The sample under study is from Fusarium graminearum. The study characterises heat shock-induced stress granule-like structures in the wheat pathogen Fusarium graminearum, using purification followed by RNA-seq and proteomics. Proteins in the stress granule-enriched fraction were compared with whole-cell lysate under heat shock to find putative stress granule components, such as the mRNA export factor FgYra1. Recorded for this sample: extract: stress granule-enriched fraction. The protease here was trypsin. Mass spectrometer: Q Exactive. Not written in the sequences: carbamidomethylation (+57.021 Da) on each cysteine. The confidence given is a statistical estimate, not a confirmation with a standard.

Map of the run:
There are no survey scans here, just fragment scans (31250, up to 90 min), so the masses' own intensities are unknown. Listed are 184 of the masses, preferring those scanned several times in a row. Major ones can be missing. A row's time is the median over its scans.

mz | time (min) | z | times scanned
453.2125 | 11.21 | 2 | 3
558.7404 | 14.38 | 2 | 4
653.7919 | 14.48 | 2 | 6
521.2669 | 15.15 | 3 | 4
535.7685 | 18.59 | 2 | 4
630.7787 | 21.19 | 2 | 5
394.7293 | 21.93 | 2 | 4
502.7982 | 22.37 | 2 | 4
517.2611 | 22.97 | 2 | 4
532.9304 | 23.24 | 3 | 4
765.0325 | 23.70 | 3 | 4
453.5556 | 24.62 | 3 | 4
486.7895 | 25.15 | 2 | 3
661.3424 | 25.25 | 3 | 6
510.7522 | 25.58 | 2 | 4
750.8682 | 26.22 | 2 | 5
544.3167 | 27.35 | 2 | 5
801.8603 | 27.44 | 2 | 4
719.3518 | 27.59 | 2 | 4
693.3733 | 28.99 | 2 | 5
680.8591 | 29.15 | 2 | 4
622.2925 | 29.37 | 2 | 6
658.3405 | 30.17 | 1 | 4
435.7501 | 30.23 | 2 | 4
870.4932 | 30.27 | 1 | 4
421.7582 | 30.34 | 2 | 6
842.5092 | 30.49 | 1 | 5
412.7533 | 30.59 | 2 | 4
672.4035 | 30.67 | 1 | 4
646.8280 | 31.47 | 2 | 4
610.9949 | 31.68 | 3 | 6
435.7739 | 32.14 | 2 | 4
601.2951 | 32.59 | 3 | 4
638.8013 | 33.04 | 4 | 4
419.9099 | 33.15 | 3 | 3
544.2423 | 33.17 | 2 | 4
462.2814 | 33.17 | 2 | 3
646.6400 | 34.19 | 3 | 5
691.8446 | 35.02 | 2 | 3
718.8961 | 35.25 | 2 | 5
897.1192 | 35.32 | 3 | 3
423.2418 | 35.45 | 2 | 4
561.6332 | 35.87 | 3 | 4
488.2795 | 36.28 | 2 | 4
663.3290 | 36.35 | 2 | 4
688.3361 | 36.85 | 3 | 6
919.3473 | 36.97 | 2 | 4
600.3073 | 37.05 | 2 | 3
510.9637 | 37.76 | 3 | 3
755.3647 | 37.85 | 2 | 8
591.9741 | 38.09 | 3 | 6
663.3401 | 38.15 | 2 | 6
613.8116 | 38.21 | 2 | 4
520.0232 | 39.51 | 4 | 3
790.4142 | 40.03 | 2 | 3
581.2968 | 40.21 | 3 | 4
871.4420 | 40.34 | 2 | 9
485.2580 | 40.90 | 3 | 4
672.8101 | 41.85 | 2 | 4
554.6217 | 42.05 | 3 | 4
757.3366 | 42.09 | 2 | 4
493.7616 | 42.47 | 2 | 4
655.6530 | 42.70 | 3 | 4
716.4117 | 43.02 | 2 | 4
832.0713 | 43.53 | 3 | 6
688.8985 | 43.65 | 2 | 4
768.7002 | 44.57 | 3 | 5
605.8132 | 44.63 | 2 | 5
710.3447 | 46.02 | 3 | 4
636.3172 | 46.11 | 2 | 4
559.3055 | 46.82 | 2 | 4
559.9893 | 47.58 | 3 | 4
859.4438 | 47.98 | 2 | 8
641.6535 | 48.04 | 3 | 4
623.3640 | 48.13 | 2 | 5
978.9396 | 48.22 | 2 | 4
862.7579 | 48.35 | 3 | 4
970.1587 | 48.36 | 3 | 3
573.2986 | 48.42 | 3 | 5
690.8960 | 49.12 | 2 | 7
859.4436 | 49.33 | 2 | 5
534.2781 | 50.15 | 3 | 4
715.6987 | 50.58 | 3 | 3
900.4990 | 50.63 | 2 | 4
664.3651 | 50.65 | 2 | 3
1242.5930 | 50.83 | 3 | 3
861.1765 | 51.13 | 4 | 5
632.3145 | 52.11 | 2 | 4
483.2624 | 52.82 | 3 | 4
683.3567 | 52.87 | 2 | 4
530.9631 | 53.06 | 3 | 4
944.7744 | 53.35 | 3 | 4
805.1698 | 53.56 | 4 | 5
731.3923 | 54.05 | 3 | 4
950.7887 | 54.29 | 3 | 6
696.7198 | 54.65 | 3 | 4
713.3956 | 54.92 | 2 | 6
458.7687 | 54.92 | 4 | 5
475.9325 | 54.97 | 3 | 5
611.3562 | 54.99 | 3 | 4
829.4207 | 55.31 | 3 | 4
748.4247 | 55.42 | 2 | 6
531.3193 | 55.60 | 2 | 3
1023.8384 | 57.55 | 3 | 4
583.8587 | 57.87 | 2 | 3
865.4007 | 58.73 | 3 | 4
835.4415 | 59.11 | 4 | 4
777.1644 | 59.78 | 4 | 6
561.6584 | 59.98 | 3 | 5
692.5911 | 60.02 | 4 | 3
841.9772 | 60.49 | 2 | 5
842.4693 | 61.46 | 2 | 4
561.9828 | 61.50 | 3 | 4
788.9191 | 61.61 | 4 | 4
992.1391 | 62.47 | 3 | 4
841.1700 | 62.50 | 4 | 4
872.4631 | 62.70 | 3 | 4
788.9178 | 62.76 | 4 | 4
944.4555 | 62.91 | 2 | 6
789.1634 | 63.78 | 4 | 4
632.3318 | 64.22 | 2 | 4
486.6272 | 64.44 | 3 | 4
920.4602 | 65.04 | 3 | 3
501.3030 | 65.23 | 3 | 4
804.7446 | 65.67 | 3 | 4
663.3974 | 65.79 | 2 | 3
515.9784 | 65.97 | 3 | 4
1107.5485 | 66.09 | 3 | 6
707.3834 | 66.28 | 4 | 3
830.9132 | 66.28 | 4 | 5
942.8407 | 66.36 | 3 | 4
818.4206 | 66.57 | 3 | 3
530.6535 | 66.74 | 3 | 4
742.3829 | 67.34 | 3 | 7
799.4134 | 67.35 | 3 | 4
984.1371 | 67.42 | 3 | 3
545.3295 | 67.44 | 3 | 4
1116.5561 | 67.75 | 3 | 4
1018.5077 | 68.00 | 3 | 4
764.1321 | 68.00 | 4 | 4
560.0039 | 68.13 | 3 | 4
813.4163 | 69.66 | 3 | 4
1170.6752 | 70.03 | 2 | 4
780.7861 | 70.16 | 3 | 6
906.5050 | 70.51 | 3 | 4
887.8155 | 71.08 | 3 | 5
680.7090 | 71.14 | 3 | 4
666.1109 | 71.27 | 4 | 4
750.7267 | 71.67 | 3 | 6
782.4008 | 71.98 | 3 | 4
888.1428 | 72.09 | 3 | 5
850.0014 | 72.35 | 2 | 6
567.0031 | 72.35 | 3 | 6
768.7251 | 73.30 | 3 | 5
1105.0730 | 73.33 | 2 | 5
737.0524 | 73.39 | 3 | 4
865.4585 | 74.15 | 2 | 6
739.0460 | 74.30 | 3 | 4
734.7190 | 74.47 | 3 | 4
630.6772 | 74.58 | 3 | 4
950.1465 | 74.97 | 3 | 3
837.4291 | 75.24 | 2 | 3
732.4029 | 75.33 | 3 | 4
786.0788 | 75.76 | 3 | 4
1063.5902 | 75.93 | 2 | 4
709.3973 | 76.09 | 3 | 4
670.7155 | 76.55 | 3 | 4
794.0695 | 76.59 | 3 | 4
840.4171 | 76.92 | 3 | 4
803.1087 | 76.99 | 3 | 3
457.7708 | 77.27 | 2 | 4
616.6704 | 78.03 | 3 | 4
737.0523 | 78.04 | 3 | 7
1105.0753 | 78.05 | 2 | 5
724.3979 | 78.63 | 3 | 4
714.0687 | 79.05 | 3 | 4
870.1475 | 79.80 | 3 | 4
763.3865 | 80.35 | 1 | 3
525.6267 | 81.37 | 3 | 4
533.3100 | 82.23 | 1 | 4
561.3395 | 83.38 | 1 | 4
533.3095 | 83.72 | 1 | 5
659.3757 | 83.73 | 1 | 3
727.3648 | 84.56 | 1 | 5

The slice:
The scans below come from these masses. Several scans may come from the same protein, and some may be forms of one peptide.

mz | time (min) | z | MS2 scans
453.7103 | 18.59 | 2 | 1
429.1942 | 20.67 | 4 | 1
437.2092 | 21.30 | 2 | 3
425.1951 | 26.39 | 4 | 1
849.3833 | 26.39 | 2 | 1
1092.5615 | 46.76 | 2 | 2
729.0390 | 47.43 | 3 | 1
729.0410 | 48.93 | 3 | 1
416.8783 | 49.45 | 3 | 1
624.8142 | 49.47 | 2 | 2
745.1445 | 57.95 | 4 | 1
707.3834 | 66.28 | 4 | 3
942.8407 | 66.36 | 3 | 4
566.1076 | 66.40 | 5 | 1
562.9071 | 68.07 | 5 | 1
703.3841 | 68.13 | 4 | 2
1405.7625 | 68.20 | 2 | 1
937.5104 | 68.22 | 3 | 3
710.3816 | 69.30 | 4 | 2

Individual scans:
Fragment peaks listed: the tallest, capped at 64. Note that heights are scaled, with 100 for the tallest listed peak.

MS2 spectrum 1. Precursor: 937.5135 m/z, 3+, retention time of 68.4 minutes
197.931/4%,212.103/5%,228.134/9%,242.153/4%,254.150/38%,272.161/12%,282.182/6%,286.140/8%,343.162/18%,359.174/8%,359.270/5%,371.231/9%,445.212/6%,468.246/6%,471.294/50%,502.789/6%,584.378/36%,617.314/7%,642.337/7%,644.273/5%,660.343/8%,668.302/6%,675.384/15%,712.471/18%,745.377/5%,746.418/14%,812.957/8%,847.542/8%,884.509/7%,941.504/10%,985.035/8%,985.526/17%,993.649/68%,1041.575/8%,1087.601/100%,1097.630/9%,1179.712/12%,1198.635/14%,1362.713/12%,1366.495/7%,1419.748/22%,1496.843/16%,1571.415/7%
Rank 1: GTIVMNLLSDAAQSETWPAIKPQLVK
Probability: 0.90
Protein: Ketol-acid reductoisomerase, mitochondrial (FG10118.1, I1S099, Gibberella zeae)
Fragment matches: 254.150: b3-H2O, 272.161: b3, 282.182: internal PAI, 359.174: internal MNL, 359.270: y3, 371.231: b4, 584.378: y5, 712.471: y6, 812.957: y14++, 941.504: y17++, 985.035: y18++, 993.649: y9, 1041.575: y19++, 1179.712: y10, 1496.843: y13

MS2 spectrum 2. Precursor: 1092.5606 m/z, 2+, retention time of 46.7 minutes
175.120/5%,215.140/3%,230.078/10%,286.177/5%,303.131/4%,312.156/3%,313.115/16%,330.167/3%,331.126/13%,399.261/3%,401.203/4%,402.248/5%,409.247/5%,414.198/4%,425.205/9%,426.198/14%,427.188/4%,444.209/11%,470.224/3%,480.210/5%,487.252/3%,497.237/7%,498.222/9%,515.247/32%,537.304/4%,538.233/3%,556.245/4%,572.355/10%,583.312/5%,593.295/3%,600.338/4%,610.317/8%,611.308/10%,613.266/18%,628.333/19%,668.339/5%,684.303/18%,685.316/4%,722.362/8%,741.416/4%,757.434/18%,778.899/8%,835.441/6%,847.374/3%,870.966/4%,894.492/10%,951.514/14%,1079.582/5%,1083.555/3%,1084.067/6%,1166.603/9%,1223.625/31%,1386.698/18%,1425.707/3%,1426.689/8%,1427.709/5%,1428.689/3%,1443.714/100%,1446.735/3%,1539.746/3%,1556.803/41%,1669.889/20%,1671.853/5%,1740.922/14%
Rank 1: NDTLALIGYGSQGHGQGLNLR
Probability: 0.99
Protein: Ketol-acid reductoisomerase, mitochondrial (FG10118.1, I1S099, Gibberella zeae)
Fragment matches: 175.120: y1, 215.140: internal TL, 230.078: b2, 286.177: internal TLA, 303.131: a3, 312.156: internal DTL-H2O, 313.115: b3-H2O, 330.167: internal DTL, 331.126: b3, 399.261: internal TLAL, 401.203: internal DTLA, 402.248: y3, 426.198: b4-H2O, 427.188: b4-NH3, 444.209: b4, 487.252: a5, 497.237: b5-H2O, 498.222: b5-NH3, 515.247: b5, 572.355: y5, 600.338: a6, 610.317: b6-H2O, 611.308: b6-NH3, 628.333: b6, 722.362: y14++, 741.416: b7, 757.434: y7, 778.899: y15++, 835.441: y16++, 870.966: y17++, 894.492: y8, 951.514: y9, 1079.582: y10, 1083.555: precursor-H2O++, 1166.603: y11, 1223.625: y12, 1386.698: y13, 1425.707: y14-H2O, 1426.689: y14-NH3, 1427.709: b14, 1443.714: y14, 1556.803: y15, 1669.889: y16, 1740.922: y17

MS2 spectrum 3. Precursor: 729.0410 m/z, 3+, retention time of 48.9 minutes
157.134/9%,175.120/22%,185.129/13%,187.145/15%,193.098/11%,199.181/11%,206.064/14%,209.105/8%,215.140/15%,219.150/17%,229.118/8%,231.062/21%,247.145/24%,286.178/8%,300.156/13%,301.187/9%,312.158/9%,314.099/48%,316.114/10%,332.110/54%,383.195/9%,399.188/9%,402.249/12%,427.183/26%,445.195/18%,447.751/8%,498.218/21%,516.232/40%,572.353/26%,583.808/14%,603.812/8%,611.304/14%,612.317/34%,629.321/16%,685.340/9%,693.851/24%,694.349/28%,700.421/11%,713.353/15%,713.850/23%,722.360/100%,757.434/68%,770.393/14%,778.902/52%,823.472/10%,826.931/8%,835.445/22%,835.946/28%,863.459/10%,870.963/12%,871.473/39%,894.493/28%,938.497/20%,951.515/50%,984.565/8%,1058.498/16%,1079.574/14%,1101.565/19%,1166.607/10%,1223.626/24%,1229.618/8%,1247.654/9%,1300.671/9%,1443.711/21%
Against scan 2, this peptide measures about 0.99 Da heavier. Recurring here: scan 2's y10, y11, y12, y14, y14++, y15++, y16++ and y17++. Moved by the same mass: that scan's b4 to 445.195, b5 to 516.232, b6 to 629.321.
Rank 1: N[Deamidated]DTLALIGYGSQGHGQGLNLR
Probability: 0.99
Protein: Ketol-acid reductoisomerase, mitochondrial (FG10118.1, I1S099, Gibberella zeae)
Fragment matches: 157.134: internal LA-CO, 175.120: y1, 185.129: internal LA, 187.145: internal TL-CO, 215.140: internal TL, 231.062: b2, 286.178: internal TLA, 314.099: b3-H2O, 332.110: b3, 402.249: y3, 427.183: b4-H2O, 445.195: b4, 447.751: y8++, 498.218: b5-H2O, 516.232: b5, 572.353: y5, 583.808: y11++, 611.304: b6-H2O, 612.317: y12++, 629.321: b6, 685.340: y13-NH3++, 693.851: y13++, 694.349: y13++ isotope, 713.353: y14-H2O++, 713.850: y14-NH3++, 722.360: y14++, 757.434: y7, 770.393: y15-NH3++, 778.902: y15++, 826.931: y16-NH3++, 835.445: y16++, 835.946: y16++ isotope, 870.963: y17++, 894.493: y8, 951.515: y9, 1079.574: y10, 1166.607: y11, 1223.626: y12, 1443.711: y14

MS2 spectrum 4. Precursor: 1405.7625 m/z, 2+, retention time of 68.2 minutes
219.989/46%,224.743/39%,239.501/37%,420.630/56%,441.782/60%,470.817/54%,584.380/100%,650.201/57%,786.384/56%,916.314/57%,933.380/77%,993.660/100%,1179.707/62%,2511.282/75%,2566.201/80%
Same neutral mass as scan 1, at another charge and at about the same time. Shared peaks include scan 1's y5, y9 and y10.
Rank 1: GTIVMNLLSDAAQSETWPAIKPQLVK
Probability: 0.60
Other contenders: another sequence or form (0.40)
Protein: Ketol-acid reductoisomerase, mitochondrial (FG10118.1, I1S099, Gibberella zeae), if the peptide is right
Fragment matches: 584.380: y5, 993.660: y9, 1179.707: y10

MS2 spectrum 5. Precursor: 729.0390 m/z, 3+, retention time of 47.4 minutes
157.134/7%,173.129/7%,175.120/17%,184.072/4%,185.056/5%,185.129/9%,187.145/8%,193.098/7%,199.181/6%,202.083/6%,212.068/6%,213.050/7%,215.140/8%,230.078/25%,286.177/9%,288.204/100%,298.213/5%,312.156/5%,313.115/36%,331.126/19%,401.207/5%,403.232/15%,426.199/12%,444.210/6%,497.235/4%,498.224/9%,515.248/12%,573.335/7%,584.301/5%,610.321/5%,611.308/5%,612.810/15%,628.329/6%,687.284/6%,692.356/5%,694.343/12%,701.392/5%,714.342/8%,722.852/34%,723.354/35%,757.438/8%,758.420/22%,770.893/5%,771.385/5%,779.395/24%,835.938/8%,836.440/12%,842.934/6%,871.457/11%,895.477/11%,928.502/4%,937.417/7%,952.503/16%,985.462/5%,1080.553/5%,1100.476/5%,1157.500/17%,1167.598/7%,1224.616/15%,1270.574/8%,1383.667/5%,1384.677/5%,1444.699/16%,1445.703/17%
Against scan 2, this peptide measures about 0.99 Da heavier. Recurring here: scan 2's b2, b3, b4, b5, b6 and y1. Shifted by that mass: that scan's y3 to 403.232, y5 to 573.335, y7 to 758.420, y8 to 895.477, y9 to 952.503.
Rank 1: NDTLALIGYGSQGHGQGLN[Deamidated]LR
Probability: 0.99
Protein: Ketol-acid reductoisomerase, mitochondrial (FG10118.1, I1S099, Gibberella zeae)
Fragment matches: 157.134: internal LA-CO, 175.120: y1, 185.129: internal LA, 187.145: internal TL-CO, 202.083: a2, 212.068: b2-H2O, 213.050: b2-NH3, 215.140: internal TL, 230.078: b2, 286.177: internal TLA, 288.204: y2, 298.213: internal LAL, 313.115: b3-H2O, 331.126: b3, 401.207: internal DTLA, 403.232: y3, 426.199: b4-H2O, 444.210: b4, 497.235: b5-H2O, 498.224: b5-NH3, 515.248: b5, 573.335: y5, 584.301: y11++, 610.321: b6-H2O, 611.308: b6-NH3, 612.810: y12++, 628.329: b6, 694.343: y13++, 701.392: y6, 722.852: y14++, 723.354: y14++ isotope, 758.420: y7, 779.395: y15++, 835.938: y16++, 836.440: y16++ isotope, 871.457: y17++, 895.477: y8, 952.503: y9, 1080.553: y10, 1167.598: y11, 1224.616: y12, 1444.699: y14, 1445.703: y14 isotope

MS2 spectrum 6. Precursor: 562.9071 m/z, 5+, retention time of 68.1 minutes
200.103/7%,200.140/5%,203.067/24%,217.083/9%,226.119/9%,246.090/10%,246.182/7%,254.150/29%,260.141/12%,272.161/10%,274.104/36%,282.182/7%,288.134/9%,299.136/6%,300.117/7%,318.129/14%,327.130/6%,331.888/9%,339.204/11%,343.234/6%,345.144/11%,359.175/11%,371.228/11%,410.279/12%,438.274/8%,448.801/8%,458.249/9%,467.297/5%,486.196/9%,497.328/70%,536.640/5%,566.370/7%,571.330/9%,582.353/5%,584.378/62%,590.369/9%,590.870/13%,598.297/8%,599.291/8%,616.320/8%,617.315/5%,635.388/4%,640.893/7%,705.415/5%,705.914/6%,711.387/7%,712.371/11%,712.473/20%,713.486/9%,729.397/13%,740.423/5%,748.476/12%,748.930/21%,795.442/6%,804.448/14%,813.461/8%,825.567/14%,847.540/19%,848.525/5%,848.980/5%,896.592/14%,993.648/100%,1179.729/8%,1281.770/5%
The same neutral mass as scan 1, at another charge and at about the same time. The peaks in common include scan 1's b3, b4, y5, y6, y9 and y10.
Rank 1: GTIVMNLLSDAAQSETWPAIKPQLVK
Probability: 0.99
Protein: Ketol-acid reductoisomerase, mitochondrial (FG10118.1, I1S099, Gibberella zeae)
Fragment matches: 200.103: internal AQ, 203.067: internal SD, 217.083: internal SE, 226.119: internal PQ, 246.090: internal MN, 246.182: y2, 254.150: b3-H2O, 260.141: internal TW-CO, 272.161: b3, 274.104: internal SDA, 282.182: internal PAI, 288.134: internal TW, 300.117: internal SET-H2O, 318.129: internal SET, 327.130: internal QSE-H2O, 331.888: y9+++, 339.204: internal PQL, 343.234: a4, 345.144: internal QSE, 359.175: internal MNL, 371.228: b4, 410.279: internal PAIK, 438.274: internal PQLV, 448.801: y8++, 467.297: internal IKPQ, 497.328: y9++, 584.378: y5, 590.369: y10++, 590.870: y10++ isotope, 598.297: b6-H2O, 599.291: b6-NH3, 616.320: b6, 635.388: internal PAIKPQ, 640.893: y11++, 705.415: y12++, 705.914: y12++ isotope, 711.387: b7-H2O, 712.371: b7-NH3, 712.473: y6, 729.397: b7, 740.423: y13-NH3++, 748.930: y13++, 804.448: y14-NH3++, 896.592: y8, 993.648: y9, 1179.729: y10

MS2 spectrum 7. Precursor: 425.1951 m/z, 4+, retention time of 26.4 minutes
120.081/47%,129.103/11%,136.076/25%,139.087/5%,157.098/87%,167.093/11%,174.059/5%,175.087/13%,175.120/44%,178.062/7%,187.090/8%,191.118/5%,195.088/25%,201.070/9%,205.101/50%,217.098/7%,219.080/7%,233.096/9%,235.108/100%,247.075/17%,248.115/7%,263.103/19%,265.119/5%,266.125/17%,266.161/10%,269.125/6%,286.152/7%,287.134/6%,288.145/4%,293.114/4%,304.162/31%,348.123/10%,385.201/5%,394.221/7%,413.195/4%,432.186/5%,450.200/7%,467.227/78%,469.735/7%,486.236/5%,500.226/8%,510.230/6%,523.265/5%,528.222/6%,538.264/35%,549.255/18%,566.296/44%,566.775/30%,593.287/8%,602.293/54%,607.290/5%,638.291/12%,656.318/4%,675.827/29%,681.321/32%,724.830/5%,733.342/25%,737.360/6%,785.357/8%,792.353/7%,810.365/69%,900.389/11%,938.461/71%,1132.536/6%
Rank 1: TMDFAGHKEDVYER
Probability: 0.99
Protein: Ketol-acid reductoisomerase, mitochondrial (FG10118.1, I1S099, Gibberella zeae)
Fragment matches: 120.081: Imm-F, 136.076: Imm-Y, 167.093: internal GH-CO, 175.120: y1, 195.088: internal GH, 205.101: a2, 219.080: internal MD-CO, 233.096: b2, 235.108: internal DF-CO, 247.075: internal MD, 263.103: internal DF, 265.119: internal YE-CO, 266.125: internal AGH, 266.161: internal HK, 286.152: y2-H2O, 287.134: y2-NH3, 293.114: internal YE, 304.162: y2, 348.123: b3, 394.221: internal AGHK, 413.195: internal FAGH, 450.200: y3-NH3, 467.227: y3, 469.735: y7++, 500.226: b9-H2O++, 510.230: internal HKED, 538.264: y8++, 566.296: y4, 566.775: y9++, 593.287: y10-H2O++, 602.293: y10++, 675.827: y11++, 681.321: y5, 724.830: y12-NH3++, 733.342: y12++, 792.353: y6-H2O, 810.365: y6, 938.461: y7, 1132.536: y9

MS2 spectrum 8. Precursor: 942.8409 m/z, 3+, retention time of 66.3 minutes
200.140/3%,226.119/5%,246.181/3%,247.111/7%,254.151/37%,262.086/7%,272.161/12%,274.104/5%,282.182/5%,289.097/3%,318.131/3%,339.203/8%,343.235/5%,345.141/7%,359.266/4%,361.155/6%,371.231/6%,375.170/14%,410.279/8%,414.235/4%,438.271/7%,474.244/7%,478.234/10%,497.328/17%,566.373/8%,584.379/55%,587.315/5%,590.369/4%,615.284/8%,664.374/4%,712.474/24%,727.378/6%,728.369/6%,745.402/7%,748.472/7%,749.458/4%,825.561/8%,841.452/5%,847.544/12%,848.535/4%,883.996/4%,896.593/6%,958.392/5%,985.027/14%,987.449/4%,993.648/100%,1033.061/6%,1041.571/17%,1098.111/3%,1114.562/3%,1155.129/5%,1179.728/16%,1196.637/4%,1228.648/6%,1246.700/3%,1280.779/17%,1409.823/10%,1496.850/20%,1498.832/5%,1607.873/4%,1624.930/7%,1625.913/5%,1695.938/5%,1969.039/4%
Against scan 1, this peptide measures about 15.98 Da heavier. The peaks in common include that scan's y3, y5, y6, y9, y10, y13, y18++ and y19++.
Rank 1: GTIVM[Oxidation]NLLSDAAQSETWPAIKPQLVK
Probability: 0.99
Protein: Ketol-acid reductoisomerase, mitochondrial (FG10118.1, I1S099, Gibberella zeae)
Fragment matches: 226.119: internal PQ, 246.181: y2, 247.111: internal VM[Oxidation], 254.151: b3-H2O, 262.086: internal M[Oxidation]N, 272.161: b3, 274.104: internal SDA, 282.182: internal PAI, 318.131: internal SET, 339.203: internal PQL, 343.235: a4, 345.141: internal QSE, 359.266: y3, 361.155: internal VM[Oxidation]N, 371.231: b4, 375.170: internal M[Oxidation]NL, 410.279: internal PAIK, 438.271: internal PQLV, 497.328: y9++, 584.379: y5, 590.369: y10++, 615.284: b6-NH3, 712.474: y6, 727.378: b7-H2O, 728.369: b7-NH3, 825.561: y7, 841.452: b8-NH3, 883.996: y16++, 896.593: y8, 985.027: y18++, 993.648: y9, 1033.061: y19-NH3++, 1041.571: y19++, 1098.111: y20++, 1155.129: y21++, 1179.728: y10, 1228.648: y22++, 1280.779: y11, 1409.823: y12, 1496.850: y13, 1607.873: y14-NH3, 1695.938: y15, 1969.039: y18

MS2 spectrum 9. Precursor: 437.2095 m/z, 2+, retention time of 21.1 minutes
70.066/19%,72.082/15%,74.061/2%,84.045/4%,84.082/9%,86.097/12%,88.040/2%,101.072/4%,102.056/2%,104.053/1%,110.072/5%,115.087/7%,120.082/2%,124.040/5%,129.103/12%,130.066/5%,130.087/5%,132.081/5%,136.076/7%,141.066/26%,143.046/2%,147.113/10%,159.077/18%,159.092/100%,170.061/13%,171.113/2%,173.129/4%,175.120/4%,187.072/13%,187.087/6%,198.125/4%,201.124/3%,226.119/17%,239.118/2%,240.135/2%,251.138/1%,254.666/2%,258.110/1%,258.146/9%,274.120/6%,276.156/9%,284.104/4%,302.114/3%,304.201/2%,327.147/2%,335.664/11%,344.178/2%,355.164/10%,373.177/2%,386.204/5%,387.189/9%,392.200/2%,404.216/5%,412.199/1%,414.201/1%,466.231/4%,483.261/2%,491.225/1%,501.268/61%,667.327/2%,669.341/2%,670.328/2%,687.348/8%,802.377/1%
Rank 1: ADWPQEK
Probability: 0.99
Protein: Ketol-acid reductoisomerase, mitochondrial (FG10118.1, I1S099, Gibberella zeae)
Fragment matches: 70.066: Imm-P, 84.045: Imm-E-H2O, 84.082: Imm-K-NH3, 88.040: Imm-D, 101.072: Imm-Q, 102.056: Imm-E, 129.103: y1-H2O, 130.087: y1-NH3, 147.113: y1, 159.077: a2, 159.092: Imm-W, 187.072: b2, 198.125: internal PQ-CO, 226.119: internal PQ, 251.138: y4++, 258.110: internal QE, 258.146: y2-H2O, 274.120: internal DW-CO, 276.156: y2, 302.114: internal DW, 335.664: y5-NH3++, 344.178: y5++, 355.164: internal PQE, 386.204: y3-H2O, 387.189: y3-NH3, 404.216: y3, 412.199: internal WPQ, 483.261: y4-H2O, 501.268: y4, 669.341: y5-H2O, 670.328: y5-NH3, 687.348: y5, 802.377: y6

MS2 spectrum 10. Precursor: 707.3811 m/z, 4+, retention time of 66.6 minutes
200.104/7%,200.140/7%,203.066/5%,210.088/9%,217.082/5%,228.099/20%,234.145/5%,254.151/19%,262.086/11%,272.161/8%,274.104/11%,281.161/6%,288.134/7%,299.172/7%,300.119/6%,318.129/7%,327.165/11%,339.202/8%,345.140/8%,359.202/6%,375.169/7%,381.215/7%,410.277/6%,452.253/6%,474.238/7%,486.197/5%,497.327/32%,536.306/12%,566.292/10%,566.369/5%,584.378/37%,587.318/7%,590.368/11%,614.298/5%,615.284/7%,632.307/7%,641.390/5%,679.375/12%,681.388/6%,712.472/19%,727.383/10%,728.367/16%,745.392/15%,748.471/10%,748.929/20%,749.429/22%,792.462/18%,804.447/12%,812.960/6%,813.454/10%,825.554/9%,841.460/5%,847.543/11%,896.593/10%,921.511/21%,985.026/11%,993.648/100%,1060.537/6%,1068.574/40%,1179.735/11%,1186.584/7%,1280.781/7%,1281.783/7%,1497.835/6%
Same neutral mass as scan 8, in a different charge state and at about the same time. Recurring here: scan 8's y7, y8, y9, y9++, y10, y10++, y11 and y18++.
Rank 1: GTIVM[Oxidation]NLLSDAAQSETWPAIKPQLVK
Probability: 0.99
Protein: Ketol-acid reductoisomerase, mitochondrial (FG10118.1, I1S099, Gibberella zeae)
Fragment matches: 200.104: internal AQ, 203.066: internal SD, 217.082: internal SE, 254.151: b3-H2O, 262.086: internal M[Oxidation]N, 272.161: b3, 274.104: internal SDA, 288.134: internal TW, 300.119: internal SET-H2O, 318.129: internal SET, 339.202: internal PQL, 345.140: internal QSE, 375.169: internal M[Oxidation]NL, 410.277: internal PAIK, 474.238: internal IVM[Oxidation]N, 497.327: y9++, 584.378: y5, 590.368: y10++, 614.298: b6-H2O, 615.284: b6-NH3, 632.307: b6, 712.472: y6, 727.383: b7-H2O, 728.367: b7-NH3, 745.392: b7, 748.929: y13++, 749.429: y13++ isotope, 804.447: y14-NH3++, 812.960: y14++, 813.454: y14++ isotope, 825.554: y7, 841.460: b8-NH3, 896.593: y8, 985.026: y18++, 993.648: y9, 1060.537: b10, 1179.735: y10, 1280.781: y11, 1281.783: y11 isotope
Probable co-eluting peptide: GSTVFEIINAFSK, 2+, precursor 706.87. Ions: 234.145: y2, 381.215: y3, 452.253: y4, 566.292: y5, 679.375: y6, 792.462: y7, 921.511: y8, 1068.574: y9

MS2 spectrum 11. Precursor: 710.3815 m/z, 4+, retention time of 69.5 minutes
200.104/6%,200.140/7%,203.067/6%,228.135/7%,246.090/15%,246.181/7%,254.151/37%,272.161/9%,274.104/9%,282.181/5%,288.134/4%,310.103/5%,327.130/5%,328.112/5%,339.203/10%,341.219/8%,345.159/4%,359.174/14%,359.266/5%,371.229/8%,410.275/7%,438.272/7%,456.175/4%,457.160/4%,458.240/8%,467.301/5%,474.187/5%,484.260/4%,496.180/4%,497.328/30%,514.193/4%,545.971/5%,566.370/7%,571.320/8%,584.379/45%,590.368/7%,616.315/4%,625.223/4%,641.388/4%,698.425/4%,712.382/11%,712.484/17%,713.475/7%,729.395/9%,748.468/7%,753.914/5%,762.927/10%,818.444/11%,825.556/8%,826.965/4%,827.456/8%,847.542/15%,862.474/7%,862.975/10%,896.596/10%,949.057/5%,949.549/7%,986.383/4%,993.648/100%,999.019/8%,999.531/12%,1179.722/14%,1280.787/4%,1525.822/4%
Relative to scan 1, this peptide measures about 27.98 Da heavier. The peaks in common include scan 1's b3, b4, y3, y5, y9 and y10. Shifted by that mass, divided by the ion's charge: that scan's y14++ to 826.965, y18++ to 999.019.
Rank 1: GTIVMNLLSDAAQS[Formyl]ETWPAIKPQLVK
Probability: 0.75
Other contenders: GTIVMNLLSDAAQSET[Formyl]WPAIKPQLVK (0.10)
Protein: Ketol-acid reductoisomerase, mitochondrial (FG10118.1, I1S099, Gibberella zeae)
Fragment matches for the first candidate: 200.104: internal AQ, 200.140: internal NL-CO, 203.067: internal SD, 228.135: internal NL, 246.090: internal MN, 246.181: y2, 254.151: b3-H2O, 272.161: b3, 274.104: internal SDA, 282.181: internal PAI, 288.134: internal TW, 339.203: internal PQL, 341.219: internal NLL, 345.159: internal VMN, 359.174: internal MNL, 359.266: y3, 371.229: b4, 410.275: internal PAIK, 438.272: internal PQLV, 467.301: internal IKPQ, 474.187: internal QS[Formyl]ET, 484.260: b5-H2O, 497.328: y9++, 584.379: y5, 590.368: y10++, 616.315: b6, 729.395: b7, 753.914: y13-H2O++, 762.927: y13++, 818.444: y14-NH3++, 825.556: y7, 826.965: y14++, 862.474: y15++, 862.975: y15++ isotope, 896.596: y8, 993.648: y9, 999.019: y18++, 1179.722: y10, 1280.787: y11

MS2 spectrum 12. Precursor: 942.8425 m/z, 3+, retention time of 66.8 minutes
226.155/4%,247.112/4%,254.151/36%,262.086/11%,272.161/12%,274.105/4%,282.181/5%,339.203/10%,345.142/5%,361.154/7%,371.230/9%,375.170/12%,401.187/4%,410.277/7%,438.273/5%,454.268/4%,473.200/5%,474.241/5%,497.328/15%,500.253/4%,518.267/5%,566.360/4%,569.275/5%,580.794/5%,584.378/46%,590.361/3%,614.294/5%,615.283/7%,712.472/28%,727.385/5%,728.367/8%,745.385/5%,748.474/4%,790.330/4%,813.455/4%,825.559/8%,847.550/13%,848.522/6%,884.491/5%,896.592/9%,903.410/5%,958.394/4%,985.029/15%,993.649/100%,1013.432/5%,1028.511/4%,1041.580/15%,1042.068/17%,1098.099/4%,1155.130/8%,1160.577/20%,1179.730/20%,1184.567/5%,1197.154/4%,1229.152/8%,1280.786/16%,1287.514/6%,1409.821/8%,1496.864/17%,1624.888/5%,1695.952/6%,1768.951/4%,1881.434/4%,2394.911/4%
Same precursor as scan 8. The peaks in common include scan 8's y11, y12, y13, y15, y18++, y19++, y20++ and y21++.
Rank 1: GTIVM[Oxidation]NLLSDAAQSETWPAIKPQLVK
Probability: 0.99
Protein: Ketol-acid reductoisomerase, mitochondrial (FG10118.1, I1S099, Gibberella zeae)
Fragment matches: 226.155: internal KP, 247.112: internal VM[Oxidation], 254.151: b3-H2O, 262.086: internal M[Oxidation]N, 272.161: b3, 274.105: internal SDA, 282.181: internal PAI, 339.203: internal PQL, 345.142: internal QSE, 361.154: internal VM[Oxidation]N, 371.230: b4, 375.170: internal M[Oxidation]NL, 410.277: internal PAIK, 438.273: internal PQLV, 454.268: b5-CH4SO, 474.241: internal IVM[Oxidation]N, 497.328: y9++, 500.253: b5-H2O, 518.267: b5, 584.378: y5, 590.361: y10++, 614.294: b6-H2O, 615.283: b6-NH3, 712.472: y6, 727.385: b7-H2O, 728.367: b7-NH3, 745.385: b7, 825.559: y7, 896.592: y8, 985.029: y18++, 993.649: y9, 1041.580: y19++, 1098.099: y20++, 1155.130: y21++, 1179.730: y10, 1280.786: y11, 1409.821: y12, 1496.864: y13, 1624.888: y14, 1695.952: y15

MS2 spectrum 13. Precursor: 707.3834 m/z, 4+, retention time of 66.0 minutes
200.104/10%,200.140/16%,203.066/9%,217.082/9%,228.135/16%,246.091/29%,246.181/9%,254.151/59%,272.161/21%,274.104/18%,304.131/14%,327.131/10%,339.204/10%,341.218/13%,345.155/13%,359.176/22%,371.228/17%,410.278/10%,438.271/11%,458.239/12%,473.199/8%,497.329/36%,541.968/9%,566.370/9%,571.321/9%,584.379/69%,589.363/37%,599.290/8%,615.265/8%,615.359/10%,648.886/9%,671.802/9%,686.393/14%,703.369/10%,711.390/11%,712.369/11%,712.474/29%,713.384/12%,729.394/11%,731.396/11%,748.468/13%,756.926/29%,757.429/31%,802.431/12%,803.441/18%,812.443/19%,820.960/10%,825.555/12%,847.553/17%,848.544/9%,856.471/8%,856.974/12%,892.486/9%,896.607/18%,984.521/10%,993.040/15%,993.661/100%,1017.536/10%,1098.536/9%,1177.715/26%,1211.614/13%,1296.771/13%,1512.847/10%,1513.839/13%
Same neutral mass as scan 12, at another charge. A modification may sit on another residue here, which would move the fragments between the two sites. Shared peaks include that scan's b3, b4, y5, y6, y7, y8, y9 and y9++.
Rank 1: GTIVMNLLSDAAQSETW[Oxidation]PAIKPQLVK
Probability: 0.99
Protein: Ketol-acid reductoisomerase, mitochondrial (FG10118.1, I1S099, Gibberella zeae)
Fragment matches: 200.104: internal AQ, 200.140: internal NL-CO, 203.066: internal SD, 217.082: internal SE, 228.135: internal NL, 246.091: internal MN, 246.181: y2, 254.151: b3-H2O, 272.161: b3, 274.104: internal SDA, 304.131: internal TW[Oxidation], 339.204: internal PQL, 341.218: internal NLL, 359.176: internal MNL, 371.228: b4, 410.278: internal PAIK, 438.271: internal PQLV, 497.329: y9++, 571.321: y15+++, 584.379: y5, 599.290: b6-NH3, 648.886: y11++, 711.390: b7-H2O, 712.369: b7-NH3, 712.474: y6, 729.394: b7, 756.926: y13++, 757.429: y13++ isotope, 812.443: y14-NH3++, 820.960: y14++, 825.555: y7, 856.471: y15++, 856.974: y15++ isotope, 896.607: y8, 984.521: y18-NH3++, 993.040: y18++, 993.661: y9, 1098.536: b11-NH3, 1296.771: y11, 1512.847: y13, 1513.839: y13 isotope

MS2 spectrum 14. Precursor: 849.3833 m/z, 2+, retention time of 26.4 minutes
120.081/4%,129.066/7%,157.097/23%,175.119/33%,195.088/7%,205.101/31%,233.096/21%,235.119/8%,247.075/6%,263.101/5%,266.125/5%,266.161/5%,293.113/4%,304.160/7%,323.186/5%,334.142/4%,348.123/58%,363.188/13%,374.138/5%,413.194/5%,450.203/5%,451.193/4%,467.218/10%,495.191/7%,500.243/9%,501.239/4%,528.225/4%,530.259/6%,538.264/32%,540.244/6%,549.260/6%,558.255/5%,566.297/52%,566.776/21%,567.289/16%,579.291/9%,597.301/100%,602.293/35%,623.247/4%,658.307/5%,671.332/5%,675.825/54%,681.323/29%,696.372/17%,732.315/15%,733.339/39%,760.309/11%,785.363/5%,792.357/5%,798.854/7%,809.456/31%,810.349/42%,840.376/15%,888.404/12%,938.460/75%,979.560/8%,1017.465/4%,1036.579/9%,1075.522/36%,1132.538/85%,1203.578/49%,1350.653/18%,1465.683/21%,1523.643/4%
The same neutral mass as scan 7, in a different charge state and at about the same time. Shared peaks include scan 7's y5, y7, y8++, y9, y9++, y10++, y11++ and y12++.
Rank 1: TMDFAGHKEDVYER
Probability: 0.99
Protein: Ketol-acid reductoisomerase, mitochondrial (FG10118.1, I1S099, Gibberella zeae)
Fragment matches: 120.081: Imm-F, 129.066: internal AG, 175.119: y1, 195.088: internal GH, 205.101: a2, 233.096: b2, 247.075: internal MD, 263.101: internal DF, 266.125: internal AGH, 266.161: internal HK, 293.113: internal YE, 304.160: y2, 323.186: internal GHK, 334.142: internal DFA, 348.123: b3, 413.194: internal FAGH, 450.203: y3-NH3, 467.218: y3, 495.191: b4, 538.264: y8++, 549.260: y4-NH3, 558.255: y9-NH3++, 566.297: y4, 566.776: y9++, 602.293: y10++, 623.247: b6, 675.825: y11++, 681.323: y5, 732.315: a7, 733.339: y12++, 760.309: b7, 792.357: y6-H2O, 798.854: y13++, 840.376: precursor-H2O++, 888.404: b8, 938.460: y7, 1017.465: b9, 1075.522: y8, 1132.538: y9, 1203.578: y10, 1350.653: y11, 1465.683: y12, 1523.643: b13

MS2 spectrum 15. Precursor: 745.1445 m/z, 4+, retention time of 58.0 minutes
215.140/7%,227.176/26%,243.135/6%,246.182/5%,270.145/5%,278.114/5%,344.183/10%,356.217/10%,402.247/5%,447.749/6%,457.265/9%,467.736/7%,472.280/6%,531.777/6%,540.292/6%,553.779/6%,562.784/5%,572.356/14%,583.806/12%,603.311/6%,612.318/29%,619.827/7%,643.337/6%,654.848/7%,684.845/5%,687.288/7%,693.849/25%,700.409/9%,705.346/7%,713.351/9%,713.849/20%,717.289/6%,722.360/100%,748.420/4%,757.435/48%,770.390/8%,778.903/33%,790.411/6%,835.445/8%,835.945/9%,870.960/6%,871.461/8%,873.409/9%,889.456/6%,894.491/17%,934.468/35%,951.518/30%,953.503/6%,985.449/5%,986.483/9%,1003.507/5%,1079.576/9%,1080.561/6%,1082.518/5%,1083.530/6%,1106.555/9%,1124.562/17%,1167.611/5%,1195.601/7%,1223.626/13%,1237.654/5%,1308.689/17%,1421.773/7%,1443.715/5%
Against scan 2, the neutral mass is about 793.44 Da heavier. The peaks in common include that scan's y9, y10, y12, y14, y14++, y15++, y16++ and y17++. Shifted by that mass: that scan's b3 to 1124.562 (b9 here), b4 to 1237.654 (b10 here), b5 to 1308.689 (b11 here), b6 to 1421.773 (b12 here).
Rank 1: LLEYFKNDTLALIGYGSQGHGQGLNLR
Probability: 0.99
Protein: Ketol-acid reductoisomerase, mitochondrial (FG10118.1, I1S099, Gibberella zeae)
Fragment matches: 215.140: internal TL, 227.176: b2, 243.135: internal LE, 278.114: internal GYG, 356.217: b3, 402.247: y3, 447.749: y8++, 531.777: y10-NH3++, 540.292: y10++, 553.779: b9-H2O++, 562.784: b9++, 572.356: y5, 583.806: y11++, 603.311: y12-H2O++, 612.318: y12++, 654.848: b11++, 684.845: y13-H2O++, 693.849: y13++, 700.409: y6, 713.351: y14-H2O++, 713.849: y14-NH3++, 722.360: y14++, 757.435: y7, 770.390: y15-NH3++, 778.903: y15++, 835.445: y16++, 835.945: y16++ isotope, 870.960: y17++, 871.461: y17++ isotope, 894.491: y8, 951.518: y9, 1079.576: y10, 1106.555: b9-H2O, 1124.562: b9, 1223.626: y12, 1237.654: b10, 1308.689: b11, 1421.773: b12, 1443.715: y14

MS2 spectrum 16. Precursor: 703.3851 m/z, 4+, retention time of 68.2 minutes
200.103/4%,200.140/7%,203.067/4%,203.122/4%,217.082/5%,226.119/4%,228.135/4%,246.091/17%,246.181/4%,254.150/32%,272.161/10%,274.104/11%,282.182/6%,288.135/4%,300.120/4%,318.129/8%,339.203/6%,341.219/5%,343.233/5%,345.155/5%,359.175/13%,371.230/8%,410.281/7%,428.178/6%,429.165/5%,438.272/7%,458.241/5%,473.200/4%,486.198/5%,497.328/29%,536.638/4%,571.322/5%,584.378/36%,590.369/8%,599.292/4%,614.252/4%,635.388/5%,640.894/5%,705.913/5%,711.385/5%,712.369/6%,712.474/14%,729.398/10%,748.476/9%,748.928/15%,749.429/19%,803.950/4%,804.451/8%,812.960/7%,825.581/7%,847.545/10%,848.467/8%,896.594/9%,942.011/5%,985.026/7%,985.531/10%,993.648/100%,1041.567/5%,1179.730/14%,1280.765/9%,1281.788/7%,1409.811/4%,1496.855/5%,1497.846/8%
The same neutral mass as scan 1, at another charge and at about the same time. Recurring here: that scan's y5, y6, y9, y10, y13, y14++, y18++ and y19++.
Rank 1: GTIVMNLLSDAAQSETWPAIKPQLVK
Probability: 0.99
Protein: Ketol-acid reductoisomerase, mitochondrial (FG10118.1, I1S099, Gibberella zeae)
Fragment matches: 200.103: internal AQ, 200.140: internal NL-CO, 203.067: internal SD, 217.082: internal SE, 226.119: internal PQ, 228.135: internal NL, 246.091: internal MN, 246.181: y2, 254.150: b3-H2O, 272.161: b3, 274.104: internal SDA, 282.182: internal PAI, 288.135: internal TW, 300.120: internal SET-H2O, 318.129: internal SET, 339.203: internal PQL, 341.219: internal NLL, 343.233: a4, 359.175: internal MNL, 371.230: b4, 438.272: internal PQLV, 458.241: internal IVMN, 497.328: y9++, 584.378: y5, 590.369: y10++, 599.292: b6-NH3, 635.388: internal PAIKPQ, 640.894: y11++, 711.385: b7-H2O, 712.369: b7-NH3, 712.474: y6, 729.398: b7, 748.928: y13++, 749.429: y13++ isotope, 803.950: y14-H2O++, 804.451: y14-NH3++, 812.960: y14++, 896.594: y8, 985.026: y18++, 985.531: y18++ isotope, 993.648: y9, 1041.567: y19++, 1179.730: y10, 1280.765: y11, 1409.811: y12, 1496.855: y13, 1497.846: y13 isotope

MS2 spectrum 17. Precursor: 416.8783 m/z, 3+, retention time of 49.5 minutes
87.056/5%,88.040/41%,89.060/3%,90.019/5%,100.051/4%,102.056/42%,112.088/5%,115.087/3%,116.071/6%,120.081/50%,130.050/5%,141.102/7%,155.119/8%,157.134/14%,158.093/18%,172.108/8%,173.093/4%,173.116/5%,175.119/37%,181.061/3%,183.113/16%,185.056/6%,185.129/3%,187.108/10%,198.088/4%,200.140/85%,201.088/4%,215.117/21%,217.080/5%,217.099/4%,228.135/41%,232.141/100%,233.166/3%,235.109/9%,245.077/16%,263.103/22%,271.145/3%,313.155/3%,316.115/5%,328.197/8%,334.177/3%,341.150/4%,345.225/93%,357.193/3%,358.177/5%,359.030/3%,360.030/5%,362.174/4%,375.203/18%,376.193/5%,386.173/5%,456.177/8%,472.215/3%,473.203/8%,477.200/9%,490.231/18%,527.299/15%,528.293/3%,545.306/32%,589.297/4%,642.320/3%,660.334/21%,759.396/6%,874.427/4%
Rank 1: NLFDVDEAIGR
Probability: 0.99
Protein: Ketol-acid reductoisomerase, mitochondrial (FG10118.1, I1S099, Gibberella zeae)
Fragment matches: 87.056: a1, 88.040: Imm-D, 102.056: Imm-E, 112.088: Imm-R-NH3, 120.081: Imm-F, 157.134: internal AI-CO, 158.093: y1-NH3, 173.093: internal EA-CO, 173.116: y3++, 175.119: y1, 185.129: internal AI, 200.140: a2, 201.088: internal EA, 215.117: y2-NH3, 217.080: internal DE-CO, 228.135: b2, 232.141: y2, 235.109: internal FD-CO, 245.077: internal DE, 263.103: internal FD, 316.115: internal DEA, 328.197: y3-NH3, 345.225: y3, 357.193: b3-H2O, 358.177: b3-NH3, 362.174: internal FDV, 375.203: b3, 473.203: b4-NH3, 477.200: internal FDVD, 490.231: b4, 527.299: y5-H2O, 545.306: y5, 589.297: b5, 642.320: y6-H2O, 660.334: y6, 759.396: y7, 874.427: y8

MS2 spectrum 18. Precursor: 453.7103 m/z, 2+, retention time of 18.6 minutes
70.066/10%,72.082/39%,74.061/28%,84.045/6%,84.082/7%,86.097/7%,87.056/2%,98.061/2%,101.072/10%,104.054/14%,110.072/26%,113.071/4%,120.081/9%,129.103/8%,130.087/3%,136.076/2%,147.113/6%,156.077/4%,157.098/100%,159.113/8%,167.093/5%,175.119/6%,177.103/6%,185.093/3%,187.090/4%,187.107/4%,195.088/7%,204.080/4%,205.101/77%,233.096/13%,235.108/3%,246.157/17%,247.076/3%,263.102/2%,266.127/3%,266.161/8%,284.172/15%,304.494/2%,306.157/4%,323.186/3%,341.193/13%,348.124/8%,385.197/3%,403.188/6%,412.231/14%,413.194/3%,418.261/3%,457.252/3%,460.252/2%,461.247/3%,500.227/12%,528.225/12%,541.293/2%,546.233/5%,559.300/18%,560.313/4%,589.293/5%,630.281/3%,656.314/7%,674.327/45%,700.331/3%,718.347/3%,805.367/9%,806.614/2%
Compared with scan 7, the neutral mass is about 791.35 Da lighter. Recurring here: that scan's b2 and b3. Moved by the same mass: scan 7's y7 to 147.113 (y1 here), y9 to 341.193 (y3 here).
Rank 1: TMDFAGHK
Probability: 0.99
Protein: Ketol-acid reductoisomerase, mitochondrial (FG10118.1, I1S099, Gibberella zeae)
Fragment matches: 74.061: a1, 84.082: Imm-K-NH3, 104.054: Imm-M, 110.072: Imm-H, 120.081: Imm-F, 129.103: y1-H2O, 130.087: y1-NH3, 147.113: y1, 167.093: internal GH-CO, 195.088: internal GH, 205.101: a2, 233.096: b2, 235.108: internal DF-CO, 247.076: internal MD, 263.102: internal DF, 266.127: internal AGH, 266.161: y2-H2O, 284.172: y2, 323.186: y3-H2O, 341.193: y3, 348.124: b3, 403.188: y7++, 412.231: y4, 413.194: internal FAGH, 559.300: y5, 656.314: y6-H2O, 674.327: y6, 805.367: y7

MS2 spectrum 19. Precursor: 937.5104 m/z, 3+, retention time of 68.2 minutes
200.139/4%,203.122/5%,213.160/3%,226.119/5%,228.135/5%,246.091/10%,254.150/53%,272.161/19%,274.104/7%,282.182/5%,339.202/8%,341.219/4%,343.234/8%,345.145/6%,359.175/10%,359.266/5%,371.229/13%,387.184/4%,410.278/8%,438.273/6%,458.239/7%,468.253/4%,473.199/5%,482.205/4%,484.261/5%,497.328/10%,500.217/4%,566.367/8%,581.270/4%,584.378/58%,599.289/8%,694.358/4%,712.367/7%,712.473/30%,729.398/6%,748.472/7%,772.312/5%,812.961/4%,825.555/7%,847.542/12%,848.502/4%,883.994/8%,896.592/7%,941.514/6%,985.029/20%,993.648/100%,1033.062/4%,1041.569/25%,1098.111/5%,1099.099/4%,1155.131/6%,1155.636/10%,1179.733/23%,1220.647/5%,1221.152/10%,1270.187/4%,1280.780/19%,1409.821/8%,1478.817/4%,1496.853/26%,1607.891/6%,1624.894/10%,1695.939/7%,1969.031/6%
The same neutral mass as scan 16, at another charge and at about the same time. Recurring here: scan 16's y9++, y10, y11, y12, y13, y14++, y18++ and y19++.
Rank 1: GTIVMNLLSDAAQSETWPAIKPQLVK
Probability: 0.99
Protein: Ketol-acid reductoisomerase, mitochondrial (FG10118.1, I1S099, Gibberella zeae)
Fragment matches: 200.139: internal NL-CO, 213.160: internal IV, 226.119: internal PQ, 228.135: internal NL, 246.091: internal MN, 254.150: b3-H2O, 272.161: b3, 274.104: internal SDA, 282.182: internal PAI, 339.202: internal PQL, 341.219: internal NLL, 343.234: a4, 359.175: internal MNL, 359.266: y3, 371.229: b4, 410.278: internal PAIK, 438.273: internal PQLV, 484.261: b5-H2O, 497.328: y9++, 584.378: y5, 599.289: b6-NH3, 712.367: b7-NH3, 712.473: y6, 729.398: b7, 812.961: y14++, 825.555: y7, 883.994: y16++, 896.592: y8, 941.514: y17++, 985.029: y18++, 993.648: y9, 1033.062: y19-NH3++, 1041.569: y19++, 1098.111: y20++, 1155.131: y21++, 1155.636: y21++ isotope, 1179.733: y10, 1220.647: y22++, 1221.152: y22++ isotope, 1270.187: y23++, 1280.780: y11, 1409.821: y12, 1496.853: y13, 1607.891: y14-NH3, 1624.894: y14, 1695.939: y15, 1969.031: y18

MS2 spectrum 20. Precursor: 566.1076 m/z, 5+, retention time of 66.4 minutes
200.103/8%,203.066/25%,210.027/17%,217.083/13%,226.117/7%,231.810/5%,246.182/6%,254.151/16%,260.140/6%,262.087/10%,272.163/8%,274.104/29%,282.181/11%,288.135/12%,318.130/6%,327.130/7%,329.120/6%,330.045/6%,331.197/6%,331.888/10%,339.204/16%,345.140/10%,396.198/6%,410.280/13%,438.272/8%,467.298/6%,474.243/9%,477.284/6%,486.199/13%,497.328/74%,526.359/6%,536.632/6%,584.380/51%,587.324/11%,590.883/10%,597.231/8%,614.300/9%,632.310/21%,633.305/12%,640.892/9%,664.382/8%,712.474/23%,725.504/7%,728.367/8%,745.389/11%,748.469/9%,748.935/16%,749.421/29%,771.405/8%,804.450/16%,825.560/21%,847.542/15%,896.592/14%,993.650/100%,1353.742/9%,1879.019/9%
The same neutral mass as scan 8, at another charge and at about the same time. Recurring here: that scan's b3, y2, y5, y6, y7, y8, y9 and y9++.
Rank 1: GTIVM[Oxidation]NLLSDAAQSETWPAIKPQLVK
Probability: 0.90
Protein: Ketol-acid reductoisomerase, mitochondrial (FG10118.1, I1S099, Gibberella zeae)
Fragment matches: 200.103: internal AQ, 203.066: internal SD, 217.083: internal SE, 246.182: y2, 254.151: b3-H2O, 260.140: internal TW-CO, 262.087: internal M[Oxidation]N, 272.163: b3, 274.104: internal SDA, 282.181: internal PAI, 288.135: internal TW, 318.130: internal SET, 327.130: internal QSE-H2O, 331.888: y9+++, 339.204: internal PQL, 345.140: internal QSE, 410.280: internal PAIK, 438.272: internal PQLV, 467.298: internal IKPQ, 474.243: internal IVM[Oxidation]N, 497.328: y9++, 584.380: y5, 614.300: b6-H2O, 632.310: b6, 640.892: y11++, 712.474: y6, 728.367: b7-NH3, 745.389: b7, 748.935: y13++, 804.450: y14-NH3++, 825.560: y7, 896.592: y8, 993.650: y9

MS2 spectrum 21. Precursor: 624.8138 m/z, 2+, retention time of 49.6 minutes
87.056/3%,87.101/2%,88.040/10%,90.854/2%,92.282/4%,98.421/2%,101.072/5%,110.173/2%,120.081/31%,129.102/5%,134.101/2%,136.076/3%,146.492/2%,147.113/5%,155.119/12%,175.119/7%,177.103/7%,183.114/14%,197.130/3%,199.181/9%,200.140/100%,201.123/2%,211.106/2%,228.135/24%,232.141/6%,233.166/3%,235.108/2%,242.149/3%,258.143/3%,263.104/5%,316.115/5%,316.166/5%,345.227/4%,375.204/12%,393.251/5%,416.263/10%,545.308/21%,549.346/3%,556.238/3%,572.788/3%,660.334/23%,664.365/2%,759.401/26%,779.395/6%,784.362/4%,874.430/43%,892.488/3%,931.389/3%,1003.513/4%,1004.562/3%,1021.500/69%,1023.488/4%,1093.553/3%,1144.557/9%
Same neutral mass as scan 17, at another charge and at about the same time. The peaks in common include that scan's b3, y1, y2, y3, y5, y6, y7 and y8.
Rank 1: NLFDVDEAIGR
Probability: 0.99
Protein: Ketol-acid reductoisomerase, mitochondrial (FG10118.1, I1S099, Gibberella zeae)
Fragment matches: 87.056: a1, 88.040: Imm-D, 120.081: Imm-F, 175.119: y1, 200.140: a2, 211.106: b2-NH3, 228.135: b2, 232.141: y2, 235.108: internal FD-CO, 242.149: internal AIG, 263.104: internal FD, 316.115: internal DEA, 345.227: y3, 375.204: b3, 416.263: y4, 545.308: y5, 660.334: y6, 759.401: y7, 874.430: y8, 1021.500: y9

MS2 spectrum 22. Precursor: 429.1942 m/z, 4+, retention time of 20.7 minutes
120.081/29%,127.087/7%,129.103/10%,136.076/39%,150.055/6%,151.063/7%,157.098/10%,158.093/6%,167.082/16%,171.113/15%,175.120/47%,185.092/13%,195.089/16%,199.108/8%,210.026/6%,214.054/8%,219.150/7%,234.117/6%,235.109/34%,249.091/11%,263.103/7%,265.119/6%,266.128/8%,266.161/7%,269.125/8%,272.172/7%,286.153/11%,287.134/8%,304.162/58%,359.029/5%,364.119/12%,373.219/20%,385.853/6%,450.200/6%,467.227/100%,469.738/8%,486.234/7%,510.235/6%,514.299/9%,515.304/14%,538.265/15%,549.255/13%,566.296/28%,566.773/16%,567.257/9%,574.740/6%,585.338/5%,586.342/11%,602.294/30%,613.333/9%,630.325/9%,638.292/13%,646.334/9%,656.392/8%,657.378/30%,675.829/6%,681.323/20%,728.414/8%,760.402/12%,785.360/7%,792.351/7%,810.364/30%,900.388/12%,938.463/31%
Against scan 14, this peptide measures about 16.00 Da heavier. Shared peaks include that scan's y3, y4, y5, y7, y8++, y9++, y10++ and y11++. Moved by the same mass: that scan's b2 to 249.091, b3 to 364.119.
Rank 1: TM[Oxidation]DFAGHKEDVYER
Probability: 0.99
Protein: Ketol-acid reductoisomerase, mitochondrial (FG10118.1, I1S099, Gibberella zeae)
Fragment matches: 120.081: Imm-F, 136.076: Imm-Y, 158.093: y1-NH3, 175.120: y1, 185.092: b2-CH4SO, 195.089: internal GH, 234.117: y3++, 235.109: internal DF-CO, 249.091: b2, 263.103: internal DF, 266.128: internal AGH, 266.161: internal HK, 286.153: y2-H2O, 287.134: y2-NH3, 304.162: y2, 364.119: b3, 450.200: y3-NH3, 467.227: y3, 469.738: y7++, 510.235: internal HKED, 538.265: y8++, 566.296: y4, 566.773: y9++, 574.740: b10++, 602.294: y10++, 675.829: y11++, 681.323: y5, 792.351: y6-H2O, 810.364: y6, 938.463: y7

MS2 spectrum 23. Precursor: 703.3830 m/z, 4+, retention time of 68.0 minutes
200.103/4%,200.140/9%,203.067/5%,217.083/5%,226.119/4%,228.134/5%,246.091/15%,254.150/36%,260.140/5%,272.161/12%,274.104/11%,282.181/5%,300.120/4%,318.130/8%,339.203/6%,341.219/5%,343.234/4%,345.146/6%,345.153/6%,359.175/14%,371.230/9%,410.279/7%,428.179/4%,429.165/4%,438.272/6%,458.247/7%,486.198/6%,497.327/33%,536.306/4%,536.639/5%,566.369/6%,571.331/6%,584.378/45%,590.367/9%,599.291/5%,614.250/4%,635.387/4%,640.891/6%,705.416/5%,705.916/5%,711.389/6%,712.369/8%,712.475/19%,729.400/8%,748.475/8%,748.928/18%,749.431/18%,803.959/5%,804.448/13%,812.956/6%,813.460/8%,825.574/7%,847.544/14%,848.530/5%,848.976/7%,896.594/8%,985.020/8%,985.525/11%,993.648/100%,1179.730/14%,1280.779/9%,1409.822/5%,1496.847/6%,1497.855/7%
The same neutral mass as scan 6, in a different charge state and at about the same time. Shared peaks include that scan's y8, y9, y9++, y10, y10++, y11++, y12++ and y13++.
Rank 1: GTIVMNLLSDAAQSETWPAIKPQLVK
Probability: 0.99
Protein: Ketol-acid reductoisomerase, mitochondrial (FG10118.1, I1S099, Gibberella zeae)
Fragment matches: 200.103: internal AQ, 200.140: internal NL-CO, 203.067: internal SD, 217.083: internal SE, 226.119: internal PQ, 228.134: internal NL, 246.091: internal MN, 254.150: b3-H2O, 272.161: b3, 274.104: internal SDA, 282.181: internal PAI, 300.120: internal SET-H2O, 318.130: internal SET, 339.203: internal PQL, 341.219: internal NLL, 343.234: a4, 359.175: internal MNL, 371.230: b4, 410.279: internal PAIK, 438.272: internal PQLV, 458.247: internal IVMN, 497.327: y9++, 584.378: y5, 590.367: y10++, 599.291: b6-NH3, 635.387: internal PAIKPQ, 640.891: y11++, 705.416: y12++, 705.916: y12++ isotope, 711.389: b7-H2O, 712.369: b7-NH3, 712.475: y6, 729.400: b7, 748.928: y13++, 749.431: y13++ isotope, 803.959: y14-H2O++, 804.448: y14-NH3++, 812.956: y14++, 813.460: y14++ isotope, 896.594: y8, 985.020: y18++, 985.525: y18++ isotope, 993.648: y9, 1179.730: y10, 1280.779: y11, 1409.822: y12, 1496.847: y13, 1497.855: y13 isotope

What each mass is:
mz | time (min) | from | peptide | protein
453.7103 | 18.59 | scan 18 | TMDFAGHK | Ketol-acid reductoisomerase, mitochondrial (I1S099)
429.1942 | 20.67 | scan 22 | TM[Oxidation]DFAGHKEDVYER | Ketol-acid reductoisomerase, mitochondrial (I1S099)
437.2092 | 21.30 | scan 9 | ADWPQEK | Ketol-acid reductoisomerase, mitochondrial (I1S099)
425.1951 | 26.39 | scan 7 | TMDFAGHKEDVYER | Ketol-acid reductoisomerase, mitochondrial (I1S099)
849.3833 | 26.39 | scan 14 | TMDFAGHKEDVYER | Ketol-acid reductoisomerase, mitochondrial (I1S099)
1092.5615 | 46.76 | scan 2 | NDTLALIGYGSQGHGQGLNLR | Ketol-acid reductoisomerase, mitochondrial (I1S099)
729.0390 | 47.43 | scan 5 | NDTLALIGYGSQGHGQGLN[Deamidated]LR | Ketol-acid reductoisomerase, mitochondrial (I1S099)
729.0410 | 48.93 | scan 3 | N[Deamidated]DTLALIGYGSQGHGQGLNLR | Ketol-acid reductoisomerase, mitochondrial (I1S099)
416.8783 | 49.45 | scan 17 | NLFDVDEAIGR | Ketol-acid reductoisomerase, mitochondrial (I1S099)
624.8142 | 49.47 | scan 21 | NLFDVDEAIGR | Ketol-acid reductoisomerase, mitochondrial (I1S099)
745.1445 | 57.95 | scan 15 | LLEYFKNDTLALIGYGSQGHGQGLNLR | Ketol-acid reductoisomerase, mitochondrial (I1S099)
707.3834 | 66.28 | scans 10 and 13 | GTIVMNLLSDAAQSETW[Oxidation]PAIKPQLVK | Ketol-acid reductoisomerase, mitochondrial (I1S099)
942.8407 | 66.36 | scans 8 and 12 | GTIVM[Oxidation]NLLSDAAQSETWPAIKPQLVK | Ketol-acid reductoisomerase, mitochondrial (I1S099)
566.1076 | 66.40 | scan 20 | GTIVM[Oxidation]NLLSDAAQSETWPAIKPQLVK | Ketol-acid reductoisomerase, mitochondrial (I1S099)
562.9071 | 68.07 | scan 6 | GTIVMNLLSDAAQSETWPAIKPQLVK | Ketol-acid reductoisomerase, mitochondrial (I1S099)
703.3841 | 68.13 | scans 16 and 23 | GTIVMNLLSDAAQSETWPAIKPQLVK | Ketol-acid reductoisomerase, mitochondrial (I1S099)
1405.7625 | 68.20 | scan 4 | GTIVMNLLSDAAQSETWPAIKPQLVK (uncertain) | Ketol-acid reductoisomerase, mitochondrial (I1S099), if the peptide is right
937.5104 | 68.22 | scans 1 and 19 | GTIVMNLLSDAAQSETWPAIKPQLVK | Ketol-acid reductoisomerase, mitochondrial (I1S099)
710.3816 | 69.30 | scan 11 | GTIVMNLLSDAAQS[Formyl]ETWPAIKPQLVK (site uncertain) | Ketol-acid reductoisomerase, mitochondrial (I1S099)

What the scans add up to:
- Scans 1, 2, 3, 5, 6, 7, 8, 9, 10, 11, 12, 13, 14, 15, 16, 17, 18, 19, 20, 21, 22 and 23: 7 peptides of Ketol-acid reductoisomerase, mitochondrial (FG10118.1, I1S099, Gibberella zeae). These scans cover residues 59-106 and 136-172 of its 405 residues. Scan 4 may belong here too.